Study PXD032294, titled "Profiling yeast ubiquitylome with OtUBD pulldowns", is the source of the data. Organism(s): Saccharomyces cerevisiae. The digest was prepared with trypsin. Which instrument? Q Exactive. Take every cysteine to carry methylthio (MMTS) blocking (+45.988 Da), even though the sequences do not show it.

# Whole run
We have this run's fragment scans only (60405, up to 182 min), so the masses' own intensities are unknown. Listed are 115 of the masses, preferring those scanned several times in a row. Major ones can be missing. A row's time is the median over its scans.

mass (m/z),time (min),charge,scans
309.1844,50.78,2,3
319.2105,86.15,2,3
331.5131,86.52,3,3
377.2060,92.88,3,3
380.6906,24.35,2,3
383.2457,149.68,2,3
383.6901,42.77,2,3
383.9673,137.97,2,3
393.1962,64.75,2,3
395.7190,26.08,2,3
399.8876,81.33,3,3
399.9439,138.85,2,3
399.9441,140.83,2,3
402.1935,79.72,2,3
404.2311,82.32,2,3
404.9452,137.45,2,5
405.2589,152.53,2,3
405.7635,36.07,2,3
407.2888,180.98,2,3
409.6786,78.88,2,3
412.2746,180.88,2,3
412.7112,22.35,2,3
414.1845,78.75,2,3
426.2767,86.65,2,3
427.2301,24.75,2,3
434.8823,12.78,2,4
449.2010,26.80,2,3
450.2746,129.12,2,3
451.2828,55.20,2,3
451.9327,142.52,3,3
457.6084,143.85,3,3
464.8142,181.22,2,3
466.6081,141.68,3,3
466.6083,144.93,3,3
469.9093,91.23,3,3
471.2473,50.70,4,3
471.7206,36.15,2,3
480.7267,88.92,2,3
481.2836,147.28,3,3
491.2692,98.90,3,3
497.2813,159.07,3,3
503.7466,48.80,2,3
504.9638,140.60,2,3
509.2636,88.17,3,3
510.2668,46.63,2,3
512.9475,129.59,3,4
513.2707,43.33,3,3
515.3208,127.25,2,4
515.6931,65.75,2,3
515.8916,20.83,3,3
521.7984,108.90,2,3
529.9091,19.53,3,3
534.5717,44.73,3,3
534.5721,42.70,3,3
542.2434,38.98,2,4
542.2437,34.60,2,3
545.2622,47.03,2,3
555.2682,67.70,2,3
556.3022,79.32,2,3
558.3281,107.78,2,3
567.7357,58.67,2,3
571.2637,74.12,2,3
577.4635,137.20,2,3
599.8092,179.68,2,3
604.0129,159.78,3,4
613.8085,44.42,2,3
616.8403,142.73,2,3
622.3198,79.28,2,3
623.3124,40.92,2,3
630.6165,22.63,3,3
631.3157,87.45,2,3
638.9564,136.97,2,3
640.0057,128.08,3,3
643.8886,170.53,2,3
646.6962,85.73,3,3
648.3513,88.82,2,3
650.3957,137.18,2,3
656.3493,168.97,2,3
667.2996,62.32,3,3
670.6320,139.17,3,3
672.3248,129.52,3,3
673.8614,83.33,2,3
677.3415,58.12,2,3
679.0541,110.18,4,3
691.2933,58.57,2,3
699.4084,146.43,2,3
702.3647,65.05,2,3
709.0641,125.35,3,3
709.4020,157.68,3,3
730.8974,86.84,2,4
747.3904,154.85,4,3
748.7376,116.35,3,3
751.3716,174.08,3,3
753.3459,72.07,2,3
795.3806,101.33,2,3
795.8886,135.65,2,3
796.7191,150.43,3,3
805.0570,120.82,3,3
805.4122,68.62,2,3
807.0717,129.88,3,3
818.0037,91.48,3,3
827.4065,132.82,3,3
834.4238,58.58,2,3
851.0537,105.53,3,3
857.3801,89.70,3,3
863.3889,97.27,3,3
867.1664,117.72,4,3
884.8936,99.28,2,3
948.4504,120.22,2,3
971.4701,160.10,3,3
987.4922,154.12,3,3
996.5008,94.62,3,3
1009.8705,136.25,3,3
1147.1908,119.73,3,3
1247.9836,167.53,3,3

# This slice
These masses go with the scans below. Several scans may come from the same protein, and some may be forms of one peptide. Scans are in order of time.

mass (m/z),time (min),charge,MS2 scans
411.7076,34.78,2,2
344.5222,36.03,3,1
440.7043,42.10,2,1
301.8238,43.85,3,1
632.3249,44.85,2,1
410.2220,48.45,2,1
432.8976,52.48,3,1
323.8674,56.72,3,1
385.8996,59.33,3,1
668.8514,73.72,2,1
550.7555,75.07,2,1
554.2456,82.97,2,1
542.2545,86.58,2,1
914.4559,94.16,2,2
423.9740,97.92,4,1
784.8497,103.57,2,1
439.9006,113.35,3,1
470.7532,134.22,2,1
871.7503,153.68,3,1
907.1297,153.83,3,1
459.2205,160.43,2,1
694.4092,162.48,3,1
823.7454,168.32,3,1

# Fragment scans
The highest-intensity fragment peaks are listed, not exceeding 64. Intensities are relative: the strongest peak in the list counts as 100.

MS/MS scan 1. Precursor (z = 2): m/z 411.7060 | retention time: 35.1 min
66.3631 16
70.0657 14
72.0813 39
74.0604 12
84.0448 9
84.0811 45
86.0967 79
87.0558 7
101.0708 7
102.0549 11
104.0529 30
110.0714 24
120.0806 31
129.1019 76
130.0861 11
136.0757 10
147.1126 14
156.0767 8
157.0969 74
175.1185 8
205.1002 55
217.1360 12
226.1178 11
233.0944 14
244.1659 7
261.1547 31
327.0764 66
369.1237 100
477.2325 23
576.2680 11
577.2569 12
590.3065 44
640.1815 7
Best candidate: TMLSENK 0.98
Source protein: Ribosomal lysine N-methyltransferase 1 (RKM1, Q08961)
Peak identities: 74.0604 [a1] | 84.0448 [imm(E-H2O)] | 84.0811 [imm(K-NH3)] | 86.0967 [imm(L/I)] | 87.0558 [imm(N)] | 102.0549 [imm(E)] | 104.0529 [imm(M)] | 129.1019 [y1-H2O] | 130.0861 [y1-NH3] | 147.1126 [y1] | 205.1002 [a2] | 233.0944 [b2] | 261.1547 [y2] | 477.2325 [y4] | 590.3065 [y5]

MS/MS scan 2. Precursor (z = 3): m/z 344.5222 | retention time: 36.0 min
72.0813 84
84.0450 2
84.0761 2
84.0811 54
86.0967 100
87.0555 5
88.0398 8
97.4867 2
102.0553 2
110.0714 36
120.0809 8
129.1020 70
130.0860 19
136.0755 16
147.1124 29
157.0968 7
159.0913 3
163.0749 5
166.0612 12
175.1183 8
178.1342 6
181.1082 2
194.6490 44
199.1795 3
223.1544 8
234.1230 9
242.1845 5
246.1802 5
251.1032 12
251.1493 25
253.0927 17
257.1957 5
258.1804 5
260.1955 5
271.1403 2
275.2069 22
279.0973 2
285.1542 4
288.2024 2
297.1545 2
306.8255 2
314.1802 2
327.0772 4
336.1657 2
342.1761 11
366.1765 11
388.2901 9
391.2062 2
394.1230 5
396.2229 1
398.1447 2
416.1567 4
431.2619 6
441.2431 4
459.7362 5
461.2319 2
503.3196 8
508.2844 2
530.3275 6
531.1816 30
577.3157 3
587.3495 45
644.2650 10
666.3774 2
Best candidate: LHDYDLKK 0.99
Source protein: Iron transporter SMF3 (SMF3, Q12078)
Peak identities: 84.0811 [imm(K-NH3)] | 86.0967 [imm(L/I)] | 88.0398 [imm(D)] | 110.0714 [imm(H)] | 129.1020 [y1-H2O] | 130.0860 [y1-NH3] | 136.0755 [imm(Y)] | 147.1124 [y1] | 194.6490 [y3++] | 223.1544 [a2] | 242.1845 [int(LK)] | 251.1032 [int(DY-CO)] | 251.1493 [b2] | 253.0927 [int(HD)] | 257.1957 [y2-H2O] | 258.1804 [y2-NH3] | 275.2069 [y2] | 279.0973 [int(DY)] | 306.8255 [y7+++] | 366.1765 [b3] | 388.2901 [y3] | 391.2062 [y6++] | 394.1230 [int(DYD)] | 416.1567 [int(HDY)] | 459.7362 [y7++] | 503.3196 [y4] | 531.1816 [int(HDYD)] | 644.2650 [b5] | 666.3774 [y5]

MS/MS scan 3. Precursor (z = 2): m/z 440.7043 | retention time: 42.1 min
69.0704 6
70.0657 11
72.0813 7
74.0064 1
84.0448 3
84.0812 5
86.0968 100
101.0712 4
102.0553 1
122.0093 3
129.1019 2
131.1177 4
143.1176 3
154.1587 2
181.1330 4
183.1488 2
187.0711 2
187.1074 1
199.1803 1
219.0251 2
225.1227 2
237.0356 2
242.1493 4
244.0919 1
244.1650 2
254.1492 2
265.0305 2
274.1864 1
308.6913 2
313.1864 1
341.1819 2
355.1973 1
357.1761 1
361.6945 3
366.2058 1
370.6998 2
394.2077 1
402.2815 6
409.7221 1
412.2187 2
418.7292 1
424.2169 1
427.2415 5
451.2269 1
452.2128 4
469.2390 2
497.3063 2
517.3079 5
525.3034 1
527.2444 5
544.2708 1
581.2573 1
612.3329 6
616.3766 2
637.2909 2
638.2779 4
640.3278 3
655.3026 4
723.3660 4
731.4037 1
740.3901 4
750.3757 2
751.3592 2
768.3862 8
Best candidate: CDVDVRK 0.90
Source protein: Actin (ACT1, P60010)
Peak identities: 72.0813 [imm(V)] | 84.0812 [imm(K-NH3)] | 122.0093 [a1] | 129.1019 [y1-H2O] | 237.0356 [a2] | 265.0305 [b2] | 308.6913 [y5++] | 366.2058 [y6++] | 402.2815 [y3] | 517.3079 [y4] | 616.3766 [y5] | 731.4037 [y6]

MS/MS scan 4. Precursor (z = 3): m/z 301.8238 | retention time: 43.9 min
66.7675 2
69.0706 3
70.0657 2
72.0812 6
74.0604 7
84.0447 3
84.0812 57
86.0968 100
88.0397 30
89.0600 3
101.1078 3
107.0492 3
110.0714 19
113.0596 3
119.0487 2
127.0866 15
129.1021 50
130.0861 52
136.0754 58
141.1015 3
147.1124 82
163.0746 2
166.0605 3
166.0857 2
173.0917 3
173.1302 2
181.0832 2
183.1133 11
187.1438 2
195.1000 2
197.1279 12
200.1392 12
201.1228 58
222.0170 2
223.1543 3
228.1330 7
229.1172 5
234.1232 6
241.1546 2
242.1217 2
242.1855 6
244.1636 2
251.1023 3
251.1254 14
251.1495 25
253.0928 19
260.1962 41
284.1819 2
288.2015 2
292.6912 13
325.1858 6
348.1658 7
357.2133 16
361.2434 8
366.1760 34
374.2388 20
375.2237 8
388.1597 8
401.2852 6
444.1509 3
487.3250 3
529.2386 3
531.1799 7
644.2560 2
Relative to scan 2, this peptide measures about 128.10 Da lighter. The peaks in common include that scan's b2, b3 and y1. Shifted by that mass: that scan's y3 to 260.1962 (y2 here), y4 to 375.2237 (y3 here).
Best candidate: LHDYDLK 0.99
Source protein: Iron transporter SMF3 (SMF3, Q12078)
Peak identities: 74.0604 [y1++] | 84.0812 [imm(K-NH3)] | 86.0968 [imm(L/I)] | 88.0397 [imm(D)] | 101.1078 [imm(K)] | 110.0714 [imm(H)] | 129.1021 [y1-H2O] | 130.0861 [y1-NH3] | 136.0754 [imm(Y)] | 147.1124 [y1] | 201.1228 [int(DL-CO)] | 223.1543 [a2] | 229.1172 [int(DL)] | 242.1855 [y2-H2O] | 251.1495 [b2] | 253.0928 [int(HD)] | 260.1962 [y2] | 348.1658 [b3-H2O] | 357.2133 [y3-H2O] | 366.1760 [b3] | 375.2237 [y3] | 529.2386 [b4] | 531.1799 [int(HDYD)]

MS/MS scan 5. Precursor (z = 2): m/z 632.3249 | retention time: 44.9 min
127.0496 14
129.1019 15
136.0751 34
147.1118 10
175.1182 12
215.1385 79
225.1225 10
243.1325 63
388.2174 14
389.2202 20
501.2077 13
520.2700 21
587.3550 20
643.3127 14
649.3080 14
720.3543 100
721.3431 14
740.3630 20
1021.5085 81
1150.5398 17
Best candidate: LESTIAETQGSK 0.99
Source protein: Cohesin subunit SCC3 (IRR1, P40541)
Peak identities: 129.1019 [y1-H2O] | 147.1118 [y1] | 215.1385 [a2] | 225.1225 [b2-H2O] | 243.1325 [b2] | 520.2700 [y5] | 649.3080 [y6] | 720.3543 [y7] | 1021.5085 [y10] | 1150.5398 [y11]

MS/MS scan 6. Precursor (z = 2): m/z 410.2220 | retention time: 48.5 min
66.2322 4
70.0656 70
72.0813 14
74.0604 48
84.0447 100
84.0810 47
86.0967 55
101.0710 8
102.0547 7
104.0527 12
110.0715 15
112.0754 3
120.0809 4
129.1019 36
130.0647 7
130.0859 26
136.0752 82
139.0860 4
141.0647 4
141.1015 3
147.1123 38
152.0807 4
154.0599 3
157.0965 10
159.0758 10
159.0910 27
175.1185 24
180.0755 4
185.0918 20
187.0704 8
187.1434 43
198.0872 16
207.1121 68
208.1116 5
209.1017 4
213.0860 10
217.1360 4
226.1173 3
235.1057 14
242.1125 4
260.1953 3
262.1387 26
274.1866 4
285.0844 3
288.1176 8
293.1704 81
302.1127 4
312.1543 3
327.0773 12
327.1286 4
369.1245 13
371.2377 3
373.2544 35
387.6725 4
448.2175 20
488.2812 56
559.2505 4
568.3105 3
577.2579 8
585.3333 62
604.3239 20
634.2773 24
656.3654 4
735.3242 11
Best candidate: YAPDVVR 0.99
Source protein: Exosome complex component RRP42 (RRP42, Q12277)
Peak identities: 70.0656 [imm(P)] | 72.0813 [imm(V)] | 136.0752 [imm(Y)] | 175.1185 [y1] | 185.0918 [int(PD-CO)] | 207.1121 [a2] | 213.0860 [int(PD)] | 235.1057 [b2] | 274.1866 [y2] | 293.1704 [y5++] | 312.1543 [int(PDV)] | 373.2544 [y3] | 488.2812 [y4] | 568.3105 [y5-NH3] | 585.3333 [y5] | 656.3654 [y6]

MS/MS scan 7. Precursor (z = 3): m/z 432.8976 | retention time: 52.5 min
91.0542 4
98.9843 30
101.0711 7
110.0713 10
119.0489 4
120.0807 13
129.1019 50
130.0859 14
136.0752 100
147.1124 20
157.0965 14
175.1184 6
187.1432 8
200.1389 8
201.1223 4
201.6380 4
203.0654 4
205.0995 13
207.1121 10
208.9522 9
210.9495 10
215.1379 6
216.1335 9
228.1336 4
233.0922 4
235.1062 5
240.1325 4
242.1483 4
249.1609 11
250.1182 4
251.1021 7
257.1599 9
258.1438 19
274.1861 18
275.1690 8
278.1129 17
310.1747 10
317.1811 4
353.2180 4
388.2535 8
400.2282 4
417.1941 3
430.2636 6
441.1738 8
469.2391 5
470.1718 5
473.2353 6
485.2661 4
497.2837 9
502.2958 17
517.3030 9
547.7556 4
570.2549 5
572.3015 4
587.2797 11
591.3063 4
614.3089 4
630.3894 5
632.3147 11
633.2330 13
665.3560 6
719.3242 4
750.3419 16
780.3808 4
Best candidate: TVKTSDDYVLR 0.50; else anything else 0.50
Source protein: Small ribosomal subunit protein eS1B (RPS1B, P23248) (or a close relative), if the peptide is right
Peak identities: 136.0752 [imm(Y)] | 175.1184 [y1] | 201.1223 [b2] | 317.1811 [int(KTS)] | 430.2636 [b4] | 517.3030 [b5] | 614.3089 [b6-H2O] | 632.3147 [b6] | 665.3560 [y5] | 780.3808 [y6]

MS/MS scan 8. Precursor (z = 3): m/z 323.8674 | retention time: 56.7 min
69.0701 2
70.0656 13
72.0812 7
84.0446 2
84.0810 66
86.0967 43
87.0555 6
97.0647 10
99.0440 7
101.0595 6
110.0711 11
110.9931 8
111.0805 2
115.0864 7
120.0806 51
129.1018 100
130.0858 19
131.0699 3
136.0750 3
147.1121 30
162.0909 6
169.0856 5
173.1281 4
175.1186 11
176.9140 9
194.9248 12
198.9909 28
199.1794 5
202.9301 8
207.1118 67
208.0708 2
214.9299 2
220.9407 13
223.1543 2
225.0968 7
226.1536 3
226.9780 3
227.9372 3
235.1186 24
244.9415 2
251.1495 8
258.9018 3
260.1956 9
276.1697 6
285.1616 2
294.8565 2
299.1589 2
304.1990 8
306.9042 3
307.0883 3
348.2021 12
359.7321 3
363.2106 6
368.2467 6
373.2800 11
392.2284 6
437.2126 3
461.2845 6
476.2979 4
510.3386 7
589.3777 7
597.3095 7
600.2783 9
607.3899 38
Best candidate: SFKPHLLK 0.99
Source protein: Exosome complex component RRP42 (RRP42, Q12277)
Peak identities: 70.0656 [imm(P)] | 84.0810 [imm(K-NH3)] | 86.0967 [imm(L/I)] | 110.0711 [imm(H)] | 120.0806 [imm(F)] | 129.1018 [y1-H2O] | 130.0858 [y1-NH3] | 147.1121 [y1] | 207.1118 [a2] | 223.1543 [int(HL-CO)] | 226.1536 [int(KP)] | 235.1186 [int(PH)] | 251.1495 [int(HL)] | 260.1956 [y2] | 276.1697 [int(FK)] | 294.8565 [y7+++] | 299.1589 [b5++] | 304.1990 [y5++] | 348.2021 [int(PHL)] | 359.7321 [y6-NH3++] | 363.2106 [int(KPH)] | 368.2467 [y6++] | 373.2800 [y3] | 461.2845 [int(PHLL)] | 476.2979 [int(KPHL)] | 510.3386 [y4] | 597.3095 [b5] | 607.3899 [y5]

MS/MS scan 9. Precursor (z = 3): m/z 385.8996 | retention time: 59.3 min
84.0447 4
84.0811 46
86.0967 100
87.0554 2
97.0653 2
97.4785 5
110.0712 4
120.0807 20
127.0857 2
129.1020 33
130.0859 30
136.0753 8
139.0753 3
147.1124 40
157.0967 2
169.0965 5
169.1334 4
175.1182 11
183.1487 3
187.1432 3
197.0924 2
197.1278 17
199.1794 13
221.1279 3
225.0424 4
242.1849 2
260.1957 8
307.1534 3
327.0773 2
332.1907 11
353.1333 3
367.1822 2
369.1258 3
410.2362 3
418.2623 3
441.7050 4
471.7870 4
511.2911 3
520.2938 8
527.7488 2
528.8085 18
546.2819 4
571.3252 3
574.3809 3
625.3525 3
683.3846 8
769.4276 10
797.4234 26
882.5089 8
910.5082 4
Best candidate: VNARPSLSAIK 0.99
Source protein: Iron transporter SMF3 (SMF3, Q12078)
Peak identities: 84.0811 [imm(K-NH3)] | 86.0967 [imm(L/I)] | 87.0554 [imm(N)] | 129.1020 [y1-H2O] | 130.0859 [y1-NH3] | 147.1124 [y1] | 197.0924 [b2-NH3] | 221.1279 [b4++] | 242.1849 [y2-H2O] | 260.1957 [y2] | 418.2623 [y4] | 471.7870 [y9++] | 520.2938 [b5-H2O] | 528.8085 [y10++]

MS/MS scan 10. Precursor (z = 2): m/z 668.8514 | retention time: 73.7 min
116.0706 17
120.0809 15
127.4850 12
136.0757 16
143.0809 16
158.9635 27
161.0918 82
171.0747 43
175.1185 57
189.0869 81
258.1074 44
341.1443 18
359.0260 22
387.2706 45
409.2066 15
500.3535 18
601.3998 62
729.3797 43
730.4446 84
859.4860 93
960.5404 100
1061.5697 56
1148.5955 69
Best candidate: TSSTTEETILVR 0.99
Source protein: Ribosomal lysine N-methyltransferase 1 (RKM1, Q08961)
Peak identities: 161.0918 [a2] | 171.0747 [b2-H2O] | 175.1185 [y1] | 189.0869 [b2] | 258.1074 [b3-H2O] | 387.2706 [y3] | 500.3535 [y4] | 601.3998 [y5] | 730.4446 [y6] | 859.4860 [y7] | 960.5404 [y8] | 1061.5697 [y9]

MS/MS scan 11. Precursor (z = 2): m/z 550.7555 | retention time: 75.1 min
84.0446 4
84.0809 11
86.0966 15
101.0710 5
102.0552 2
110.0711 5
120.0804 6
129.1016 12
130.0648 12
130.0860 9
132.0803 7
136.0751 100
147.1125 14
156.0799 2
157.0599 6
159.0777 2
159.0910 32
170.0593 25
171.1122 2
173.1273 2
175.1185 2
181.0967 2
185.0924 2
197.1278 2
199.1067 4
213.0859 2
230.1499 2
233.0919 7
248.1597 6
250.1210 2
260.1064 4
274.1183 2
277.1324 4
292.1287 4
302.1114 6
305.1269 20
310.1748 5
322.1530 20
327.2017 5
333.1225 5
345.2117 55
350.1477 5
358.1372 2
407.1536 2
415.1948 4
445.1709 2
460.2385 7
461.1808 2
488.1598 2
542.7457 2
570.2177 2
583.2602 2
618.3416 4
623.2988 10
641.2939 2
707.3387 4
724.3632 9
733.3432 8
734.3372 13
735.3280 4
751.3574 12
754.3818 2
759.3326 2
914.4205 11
Best candidate: WYQYDPTK 0.99
Source protein: Acyl-CoA desaturase 1 (OLE1, P21147)
Peak identities: 84.0446 [imm(Q-NH3)] | 84.0809 [imm(K-NH3)] | 101.0710 [imm(Q)] | 129.1016 [y1-H2O] | 130.0860 [y1-NH3] | 136.0751 [imm(Y)] | 147.1125 [y1] | 159.0910 [imm(W)] | 171.1122 [int(PT-CO)] | 181.0967 [int(PT-H2O)] | 185.0924 [int(DP-CO)] | 199.1067 [int(PT)] | 213.0859 [int(DP)] | 230.1499 [y2-H2O] | 248.1597 [y2] | 292.1287 [int(YQ)] | 322.1530 [a2] | 327.2017 [y3-H2O] | 345.2117 [y3] | 350.1477 [b2] | 407.1536 [int(QYD)] | 460.2385 [y4] | 461.1808 [b3-NH3] | 570.2177 [int(YQYD)] | 623.2988 [y5] | 733.3432 [y6-H2O] | 734.3372 [y6-NH3] | 751.3574 [y6] | 914.4205 [y7]

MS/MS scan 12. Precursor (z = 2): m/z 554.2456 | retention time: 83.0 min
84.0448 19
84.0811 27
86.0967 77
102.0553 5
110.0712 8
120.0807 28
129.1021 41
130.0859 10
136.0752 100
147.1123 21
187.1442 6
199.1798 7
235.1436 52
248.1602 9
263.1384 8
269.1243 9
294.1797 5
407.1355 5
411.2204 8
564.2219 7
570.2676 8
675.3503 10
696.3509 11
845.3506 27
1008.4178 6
Best candidate: VYCADVYTK 0.99
Source protein: Ribosomal lysine N-methyltransferase 1 (RKM1, Q08961)
Peak identities: 84.0811 [imm(K-NH3)] | 129.1021 [y1-H2O] | 130.0859 [y1-NH3] | 136.0752 [imm(Y)] | 147.1123 [y1] | 235.1436 [a2] | 248.1602 [y2] | 263.1384 [b2] | 411.2204 [y3] | 696.3509 [y6] | 845.3506 [y7] | 1008.4178 [y8]

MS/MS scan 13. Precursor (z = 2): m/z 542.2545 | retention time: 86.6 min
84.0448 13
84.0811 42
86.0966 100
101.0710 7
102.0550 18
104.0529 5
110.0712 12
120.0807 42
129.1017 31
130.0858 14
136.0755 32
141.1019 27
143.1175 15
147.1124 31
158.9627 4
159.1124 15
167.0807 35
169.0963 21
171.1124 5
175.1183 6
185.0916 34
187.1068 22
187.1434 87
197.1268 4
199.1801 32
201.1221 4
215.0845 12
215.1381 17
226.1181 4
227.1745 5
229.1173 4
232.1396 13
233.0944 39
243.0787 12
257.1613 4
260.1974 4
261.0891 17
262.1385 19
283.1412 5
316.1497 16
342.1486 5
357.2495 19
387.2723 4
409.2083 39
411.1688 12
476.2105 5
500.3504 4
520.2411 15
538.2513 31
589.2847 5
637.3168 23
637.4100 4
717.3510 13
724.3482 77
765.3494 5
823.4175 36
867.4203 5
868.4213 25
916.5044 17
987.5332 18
Best candidate: EMVSVEFDK 0.99
Source protein: Acyl-CoA desaturase 1 (OLE1, P21147)
Peak identities: 84.0448 [imm(E-H2O)] | 84.0811 [imm(K-NH3)] | 102.0550 [a1] | 104.0529 [imm(M)] | 120.0807 [imm(F)] | 129.1017 [y1-H2O] | 130.0858 [y1-NH3] | 147.1124 [y1] | 233.0944 [a2] | 243.0787 [b2-H2O] | 261.0891 [b2] | 262.1385 [y2] | 316.1497 [int(SVE)] | 342.1486 [b3-H2O] | 409.2083 [y3] | 520.2411 [y4-H2O] | 538.2513 [y4] | 637.3168 [y5] | 724.3482 [y6] | 823.4175 [y7]

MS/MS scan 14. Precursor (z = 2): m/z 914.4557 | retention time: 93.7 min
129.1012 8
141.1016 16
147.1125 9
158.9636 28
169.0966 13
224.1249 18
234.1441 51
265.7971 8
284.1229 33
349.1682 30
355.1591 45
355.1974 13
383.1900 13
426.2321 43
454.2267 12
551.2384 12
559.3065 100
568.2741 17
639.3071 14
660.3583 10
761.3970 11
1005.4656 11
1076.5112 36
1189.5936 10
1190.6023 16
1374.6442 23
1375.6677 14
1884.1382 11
Best candidate: APADVNAIADETTPLN[+0.9840]SK 0.98
Source protein: Iron transporter SMF3 (SMF3, Q12078)
Peak identities: 129.1012 [y1-H2O] | 141.1016 [a2] | 147.1125 [y1] | 169.0966 [b2] | 234.1441 [y2] | 284.1229 [int(PAD)] | 349.1682 [y3] | 355.1591 [b4] | 383.1900 [int(PADV)] | 426.2321 [a5] | 454.2267 [b5] | 551.2384 [b6-NH3] | 559.3065 [y5] | 568.2741 [b6] | 639.3071 [b7] | 660.3583 [y6] | 761.3970 [y7] | 1005.4656 [y9] | 1076.5112 [y10] | 1189.5936 [y11]

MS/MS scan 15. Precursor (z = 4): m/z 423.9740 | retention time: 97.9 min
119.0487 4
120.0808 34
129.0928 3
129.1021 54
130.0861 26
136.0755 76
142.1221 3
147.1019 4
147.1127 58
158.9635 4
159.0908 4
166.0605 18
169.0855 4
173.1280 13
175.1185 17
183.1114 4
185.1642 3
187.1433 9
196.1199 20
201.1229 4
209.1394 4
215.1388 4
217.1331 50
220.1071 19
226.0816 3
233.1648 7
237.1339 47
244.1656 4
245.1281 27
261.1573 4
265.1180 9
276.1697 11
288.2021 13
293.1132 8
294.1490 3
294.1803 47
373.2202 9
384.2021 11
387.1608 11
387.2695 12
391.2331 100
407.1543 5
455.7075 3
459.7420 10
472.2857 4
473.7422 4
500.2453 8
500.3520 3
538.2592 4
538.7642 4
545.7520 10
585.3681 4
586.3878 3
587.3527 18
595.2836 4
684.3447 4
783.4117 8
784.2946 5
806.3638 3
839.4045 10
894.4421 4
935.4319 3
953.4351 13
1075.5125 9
Best candidate: VHFKDGVYENIPFK 0.99
Source protein: Cytochrome c oxidase subunit 8, mitochondrial (COX8, P04039)
Peak identities: 120.0808 [imm(F)] | 129.1021 [y1-H2O] | 130.0861 [y1-NH3] | 136.0755 [imm(Y)] | 147.1127 [y1] | 196.1199 [y3++] | 209.1394 [a2] | 217.1331 [int(PF-CO)] | 237.1339 [b2] | 245.1281 [int(PF)] | 265.1180 [int(YE-CO)] | 276.1697 [y2-H2O] | 293.1132 [int(YE)] | 294.1803 [y2] | 373.2202 [y3-H2O] | 384.2021 [b3] | 391.2331 [y3] | 407.1543 [int(YEN)] | 473.7422 [b8++] | 538.2592 [b9++] | 538.7642 [b9++ isotope] | 595.2836 [b10++] | 684.3447 [b6] | 783.4117 [b7] | 1075.5125 [b9]

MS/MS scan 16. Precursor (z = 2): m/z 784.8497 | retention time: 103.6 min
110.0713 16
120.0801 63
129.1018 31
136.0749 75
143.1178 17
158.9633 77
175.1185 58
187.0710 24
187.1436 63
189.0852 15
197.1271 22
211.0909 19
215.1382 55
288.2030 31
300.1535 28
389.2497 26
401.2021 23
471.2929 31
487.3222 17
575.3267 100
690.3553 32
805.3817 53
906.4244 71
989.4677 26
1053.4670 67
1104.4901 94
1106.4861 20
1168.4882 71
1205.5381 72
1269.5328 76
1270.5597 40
Best candidate: ADITDM[+15.9949]TDDWTIR 0.99
Source protein: Acyl-CoA desaturase 1 (OLE1, P21147)
Peak identities: 175.1185 [y1] | 187.0710 [b2] | 187.1436 [int(IT-CO)] | 197.1271 [int(IT-H2O)] | 215.1382 [int(IT)] | 288.2030 [y2] | 300.1535 [b3] | 389.2497 [y3] | 401.2021 [b4] | 575.3267 [y4] | 690.3553 [y5] | 805.3817 [y6] | 906.4244 [y7] | 989.4677 [y8-CH4SO] | 1053.4670 [y8] | 1104.4901 [y9-CH4SO] | 1168.4882 [y9] | 1205.5381 [y10-CH4SO] | 1269.5328 [y10]

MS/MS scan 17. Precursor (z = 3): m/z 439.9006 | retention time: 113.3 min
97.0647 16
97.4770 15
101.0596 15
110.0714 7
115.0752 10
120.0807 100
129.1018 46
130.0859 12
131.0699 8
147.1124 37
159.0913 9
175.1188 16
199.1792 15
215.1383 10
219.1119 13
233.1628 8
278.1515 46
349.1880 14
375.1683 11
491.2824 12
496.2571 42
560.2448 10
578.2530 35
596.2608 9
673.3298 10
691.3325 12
Best candidate: ELHESLIFAMK 0.99
Source protein: Chitobiosyldiphosphodolichol beta-mannosyltransferase (ALG1, P16661)
Peak identities: 110.0714 [imm(H)] | 120.0807 [imm(F)] | 129.1018 [y1-H2O] | 130.0859 [y1-NH3] | 147.1124 [y1] | 215.1383 [a2] | 219.1119 [int(FA)] | 278.1515 [y2] | 349.1880 [y3] | 496.2571 [y4] | 578.2530 [b5-H2O] | 596.2608 [b5] | 691.3325 [b6-H2O]

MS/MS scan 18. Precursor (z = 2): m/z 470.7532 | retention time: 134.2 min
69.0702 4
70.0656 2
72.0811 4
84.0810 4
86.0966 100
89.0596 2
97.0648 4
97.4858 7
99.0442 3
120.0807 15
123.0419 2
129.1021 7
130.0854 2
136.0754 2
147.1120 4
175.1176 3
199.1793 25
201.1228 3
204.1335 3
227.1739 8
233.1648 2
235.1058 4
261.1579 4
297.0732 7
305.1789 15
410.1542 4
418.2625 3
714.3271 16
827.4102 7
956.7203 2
Best candidate: ILCFITGK 0.99
Source protein: Chitobiosyldiphosphodolichol beta-mannosyltransferase (ALG1, P16661)
Peak identities: 84.0810 [imm(K-NH3)] | 86.0966 [imm(L/I)] | 120.0807 [imm(F)] | 129.1021 [y1-H2O] | 130.0854 [y1-NH3] | 147.1120 [y1] | 199.1793 [a2] | 201.1228 [y4-NH3++] | 204.1335 [y2] | 227.1739 [b2] | 233.1648 [int(FI-CO)] | 261.1579 [int(FI)] | 297.0732 [int(CF)] | 305.1789 [y3] | 410.1542 [int(LCF)] | 418.2625 [y4] | 714.3271 [y6] | 827.4102 [y7]

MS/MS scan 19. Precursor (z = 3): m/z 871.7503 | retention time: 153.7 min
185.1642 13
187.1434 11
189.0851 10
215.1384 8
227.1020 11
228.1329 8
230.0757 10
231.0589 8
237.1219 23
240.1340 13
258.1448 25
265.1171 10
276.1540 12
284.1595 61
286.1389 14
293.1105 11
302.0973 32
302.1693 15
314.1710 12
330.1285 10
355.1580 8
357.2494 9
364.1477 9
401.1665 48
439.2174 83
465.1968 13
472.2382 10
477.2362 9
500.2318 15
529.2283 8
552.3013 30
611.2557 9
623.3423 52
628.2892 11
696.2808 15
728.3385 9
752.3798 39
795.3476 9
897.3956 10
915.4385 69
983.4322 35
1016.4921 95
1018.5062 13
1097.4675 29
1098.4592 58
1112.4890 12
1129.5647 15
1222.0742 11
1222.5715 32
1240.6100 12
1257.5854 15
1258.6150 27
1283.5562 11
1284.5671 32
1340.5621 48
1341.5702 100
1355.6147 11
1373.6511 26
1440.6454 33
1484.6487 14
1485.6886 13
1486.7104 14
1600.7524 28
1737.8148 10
Best candidate: VADDVQTFHNLDELTYEALYEK 0.99
Source protein: Ribosomal lysine N-methyltransferase 1 (RKM1, Q08961)
Peak identities: 187.1434 [int(LT-CO)] | 215.1384 [int(LT)] | 228.1329 [int(VQ)] | 231.0589 [int(DD)] | 237.1219 [int(TY-CO)] | 258.1448 [a3] | 265.1171 [int(TY)] | 276.1540 [y2] | 286.1389 [b3] | 293.1105 [int(YE)] | 302.0973 [int(ADD)] | 314.1710 [int(EAL)] | 330.1285 [int(DDV)] | 364.1477 [int(YEA)] | 401.1665 [b4] | 439.2174 [y3] | 465.1968 [int(TYEA)] | 472.2382 [a5] | 477.2362 [int(YEAL)] | 500.2318 [b5] | 552.3013 [y4] | 611.2557 [b6-NH3] | 623.3423 [y5] | 628.2892 [b6] | 752.3798 [y6] | 915.4385 [y7] | 1016.4921 [y8] | 1129.5647 [y9] | 1222.0742 [y20++] | 1222.5715 [b11-H2O] | 1240.6100 [b11] | 1257.5854 [y21++] | 1258.6150 [y10] | 1355.6147 [b12] | 1373.6511 [y11] | 1484.6487 [b13] | 1486.7104 [y12] | 1600.7524 [y13] | 1737.8148 [y14]

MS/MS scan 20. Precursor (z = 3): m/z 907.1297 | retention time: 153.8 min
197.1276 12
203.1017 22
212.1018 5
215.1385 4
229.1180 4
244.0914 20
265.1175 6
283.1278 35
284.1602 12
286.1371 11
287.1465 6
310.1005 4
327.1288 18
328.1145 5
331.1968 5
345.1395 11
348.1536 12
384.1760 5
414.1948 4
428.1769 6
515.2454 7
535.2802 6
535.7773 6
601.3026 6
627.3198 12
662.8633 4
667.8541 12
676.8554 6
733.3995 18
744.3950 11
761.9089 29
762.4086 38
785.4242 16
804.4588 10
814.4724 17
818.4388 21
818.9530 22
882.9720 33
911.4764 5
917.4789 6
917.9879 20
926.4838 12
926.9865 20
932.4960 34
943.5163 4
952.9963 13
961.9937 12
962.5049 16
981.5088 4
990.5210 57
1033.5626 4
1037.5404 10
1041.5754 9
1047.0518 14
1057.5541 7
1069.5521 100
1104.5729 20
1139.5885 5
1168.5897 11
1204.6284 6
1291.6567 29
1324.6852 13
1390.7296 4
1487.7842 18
Best candidate: FRAPEALFHPSVLGLESAGIDQTTY 0.99
Source protein: Actin (ACT1, P60010)
Peak identities: 203.1017 [int(TT)] | 229.1180 [int(ID)] | 244.0914 [int(DQ)] | 265.1175 [y2-H2O] | 283.1278 [y2] | 284.1602 [int(PSV)] | 286.1371 [int(GID)] | 287.1465 [b2-NH3] | 327.1288 [int(DQT-H2O)] | 345.1395 [int(DQT)] | 384.1760 [y3] | 414.1948 [int(GIDQ)] | 535.2802 [b9++] | 535.7773 [b9++ isotope] | 601.3026 [b5] | 627.3198 [b11++] | 667.8541 [b12-H2O++] | 676.8554 [b12++] | 733.3995 [b13++] | 761.9089 [b14++] | 762.4086 [b14++ isotope] | 785.4242 [b7] | 818.4388 [b15++] | 882.9720 [b16++] | 917.4789 [b17-H2O++] | 917.9879 [b17-NH3++] | 926.4838 [b17++] | 926.9865 [b17++ isotope] | 932.4960 [b8] | 952.9963 [b18-H2O++] | 961.9937 [b18++] | 981.5088 [b19-H2O++] | 990.5210 [b19++] | 1047.0518 [b20++] | 1069.5521 [b9] | 1104.5729 [b21++] | 1168.5897 [b22++]

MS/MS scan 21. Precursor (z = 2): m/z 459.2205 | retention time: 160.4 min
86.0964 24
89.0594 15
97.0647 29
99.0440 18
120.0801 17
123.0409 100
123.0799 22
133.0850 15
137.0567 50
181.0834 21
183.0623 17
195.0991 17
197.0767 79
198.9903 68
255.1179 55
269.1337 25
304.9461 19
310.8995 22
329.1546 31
Best candidate: unidentified

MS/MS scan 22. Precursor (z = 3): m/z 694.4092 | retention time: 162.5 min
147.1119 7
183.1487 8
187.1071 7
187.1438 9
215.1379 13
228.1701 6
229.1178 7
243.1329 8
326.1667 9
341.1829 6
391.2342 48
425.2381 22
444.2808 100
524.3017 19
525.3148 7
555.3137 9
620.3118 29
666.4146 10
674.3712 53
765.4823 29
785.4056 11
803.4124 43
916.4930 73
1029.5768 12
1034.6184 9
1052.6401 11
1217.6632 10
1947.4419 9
Best candidate: VKLPLDVVSTILETEPSLK 0.99
Source protein: Ribosomal lysine N-methyltransferase 1 (RKM1, Q08961)
Peak identities: 147.1119 [y1] | 187.1071 [int(VS)] | 187.1438 [int(TI-CO)] | 215.1379 [int(TI)] | 228.1701 [b2] | 229.1178 [int(LD)] | 243.1329 [int(LE)] | 425.2381 [int(PLDV)] | 444.2808 [y4] | 555.3137 [y5-H2O] | 666.4146 [b6] | 674.3712 [y6] | 765.4823 [b7] | 785.4056 [y7-H2O] | 803.4124 [y7] | 916.4930 [y8] | 1029.5768 [y9] | 1034.6184 [b10-H2O] | 1052.6401 [b10] | 1217.6632 [y11]

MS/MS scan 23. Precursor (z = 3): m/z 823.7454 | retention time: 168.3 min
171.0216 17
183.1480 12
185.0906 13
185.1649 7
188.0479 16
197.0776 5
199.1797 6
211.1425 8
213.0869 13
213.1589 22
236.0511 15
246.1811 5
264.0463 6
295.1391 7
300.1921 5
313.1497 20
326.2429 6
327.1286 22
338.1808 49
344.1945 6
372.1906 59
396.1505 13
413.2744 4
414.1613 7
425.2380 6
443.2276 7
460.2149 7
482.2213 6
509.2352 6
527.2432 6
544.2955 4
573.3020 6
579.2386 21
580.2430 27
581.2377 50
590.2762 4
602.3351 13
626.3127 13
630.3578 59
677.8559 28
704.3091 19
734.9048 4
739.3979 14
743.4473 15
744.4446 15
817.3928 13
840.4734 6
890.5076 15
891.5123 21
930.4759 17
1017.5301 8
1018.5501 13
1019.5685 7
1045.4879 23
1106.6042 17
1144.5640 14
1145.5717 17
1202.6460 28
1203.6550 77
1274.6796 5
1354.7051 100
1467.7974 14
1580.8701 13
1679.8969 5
Best candidate: NCPDNSIVLLPIVDLLNHDYR 0.99
Source protein: Ribosomal lysine N-methyltransferase 1 (RKM1, Q08961)
Peak identities: 236.0511 [a2] | 264.0463 [b2] | 300.1921 [int(SIV)] | 326.2429 [int(IVL)] | 327.1286 [int(PDN)] | 338.1808 [y2] | 413.2744 [int(SIVL)] | 414.1613 [int(PDNS)] | 425.2380 [int(PIVD)] | 527.2432 [int(PDNSI)] | 626.3127 [int(PDNSIV)] | 677.8559 [y11++] | 704.3091 [y5] | 817.3928 [y6] | 840.4734 [y14++] | 930.4759 [y7] | 1144.5640 [y9] | 1145.5717 [y9 isotope] | 1354.7051 [y11] | 1467.7974 [y12] | 1580.8701 [y13]

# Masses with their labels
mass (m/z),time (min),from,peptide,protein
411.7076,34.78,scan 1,TMLSENK,RKM1
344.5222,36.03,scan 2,LHDYDLKK,SMF3
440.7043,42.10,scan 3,CDVDVRK,ACT1
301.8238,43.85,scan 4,LHDYDLK,SMF3
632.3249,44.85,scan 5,LESTIAETQGSK,IRR1
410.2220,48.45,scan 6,YAPDVVR,RRP42
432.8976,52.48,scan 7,TVKTSDDYVLR (uncertain),"RPS1B (or a close relative), if the peptide is right"
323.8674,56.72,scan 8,SFKPHLLK,RRP42
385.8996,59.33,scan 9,VNARPSLSAIK,SMF3
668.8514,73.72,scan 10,TSSTTEETILVR,RKM1
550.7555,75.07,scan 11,WYQYDPTK,OLE1
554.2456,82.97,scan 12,VYCADVYTK,RKM1
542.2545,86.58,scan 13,EMVSVEFDK,OLE1
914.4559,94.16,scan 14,APADVNAIADETTPLN[+0.9840]SK,SMF3
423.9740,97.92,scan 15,VHFKDGVYENIPFK,COX8
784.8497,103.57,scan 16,ADITDM[+15.9949]TDDWTIR,OLE1
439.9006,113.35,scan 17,ELHESLIFAMK,ALG1
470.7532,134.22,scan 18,ILCFITGK,ALG1
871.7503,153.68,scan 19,VADDVQTFHNLDELTYEALYEK,RKM1
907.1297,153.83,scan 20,FRAPEALFHPSVLGLESAGIDQTTY,ACT1
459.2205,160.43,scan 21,unknown,-
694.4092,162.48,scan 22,VKLPLDVVSTILETEPSLK,RKM1
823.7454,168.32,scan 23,NCPDNSIVLLPIVDLLNHDYR,RKM1

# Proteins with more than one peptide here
- Scans 1, 10, 12, 19, 22 and 23: 6 peptides of Ribosomal lysine N-methyltransferase 1 (RKM1, Q08961). These scans cover residues 163-184, 223-243, 301-319, 425-433, 452-458 and 571-582 of its 583 residues.
- Scans 2, 4, 9 and 14: 4 peptides of Iron transporter SMF3 (SMF3, Q12078). These scans cover residues 226-233, 237-247 and 413-430 of its 473 residues.
- Scans 3 and 20: 2 peptides of Actin (ACT1, P60010). These scans cover residues 255-279 and 285-291 of its 375 residues.
- Scans 6 and 8: 2 peptides of Exosome complex component RRP42 (RRP42, Q12277). These scans cover residues 238-245 and 254-260 of its 265 residues.
- Scans 11, 13 and 16: 3 peptides of Acyl-CoA desaturase 1 (OLE1, P21147). These scans cover residues 60-68, 238-250 and 351-358 of its 510 residues.
- Scans 17 and 18: 2 peptides of Chitobiosyldiphosphodolichol beta-mannosyltransferase (ALG1, P16661). These scans cover residues 304-311 and 404-414 of its 449 residues.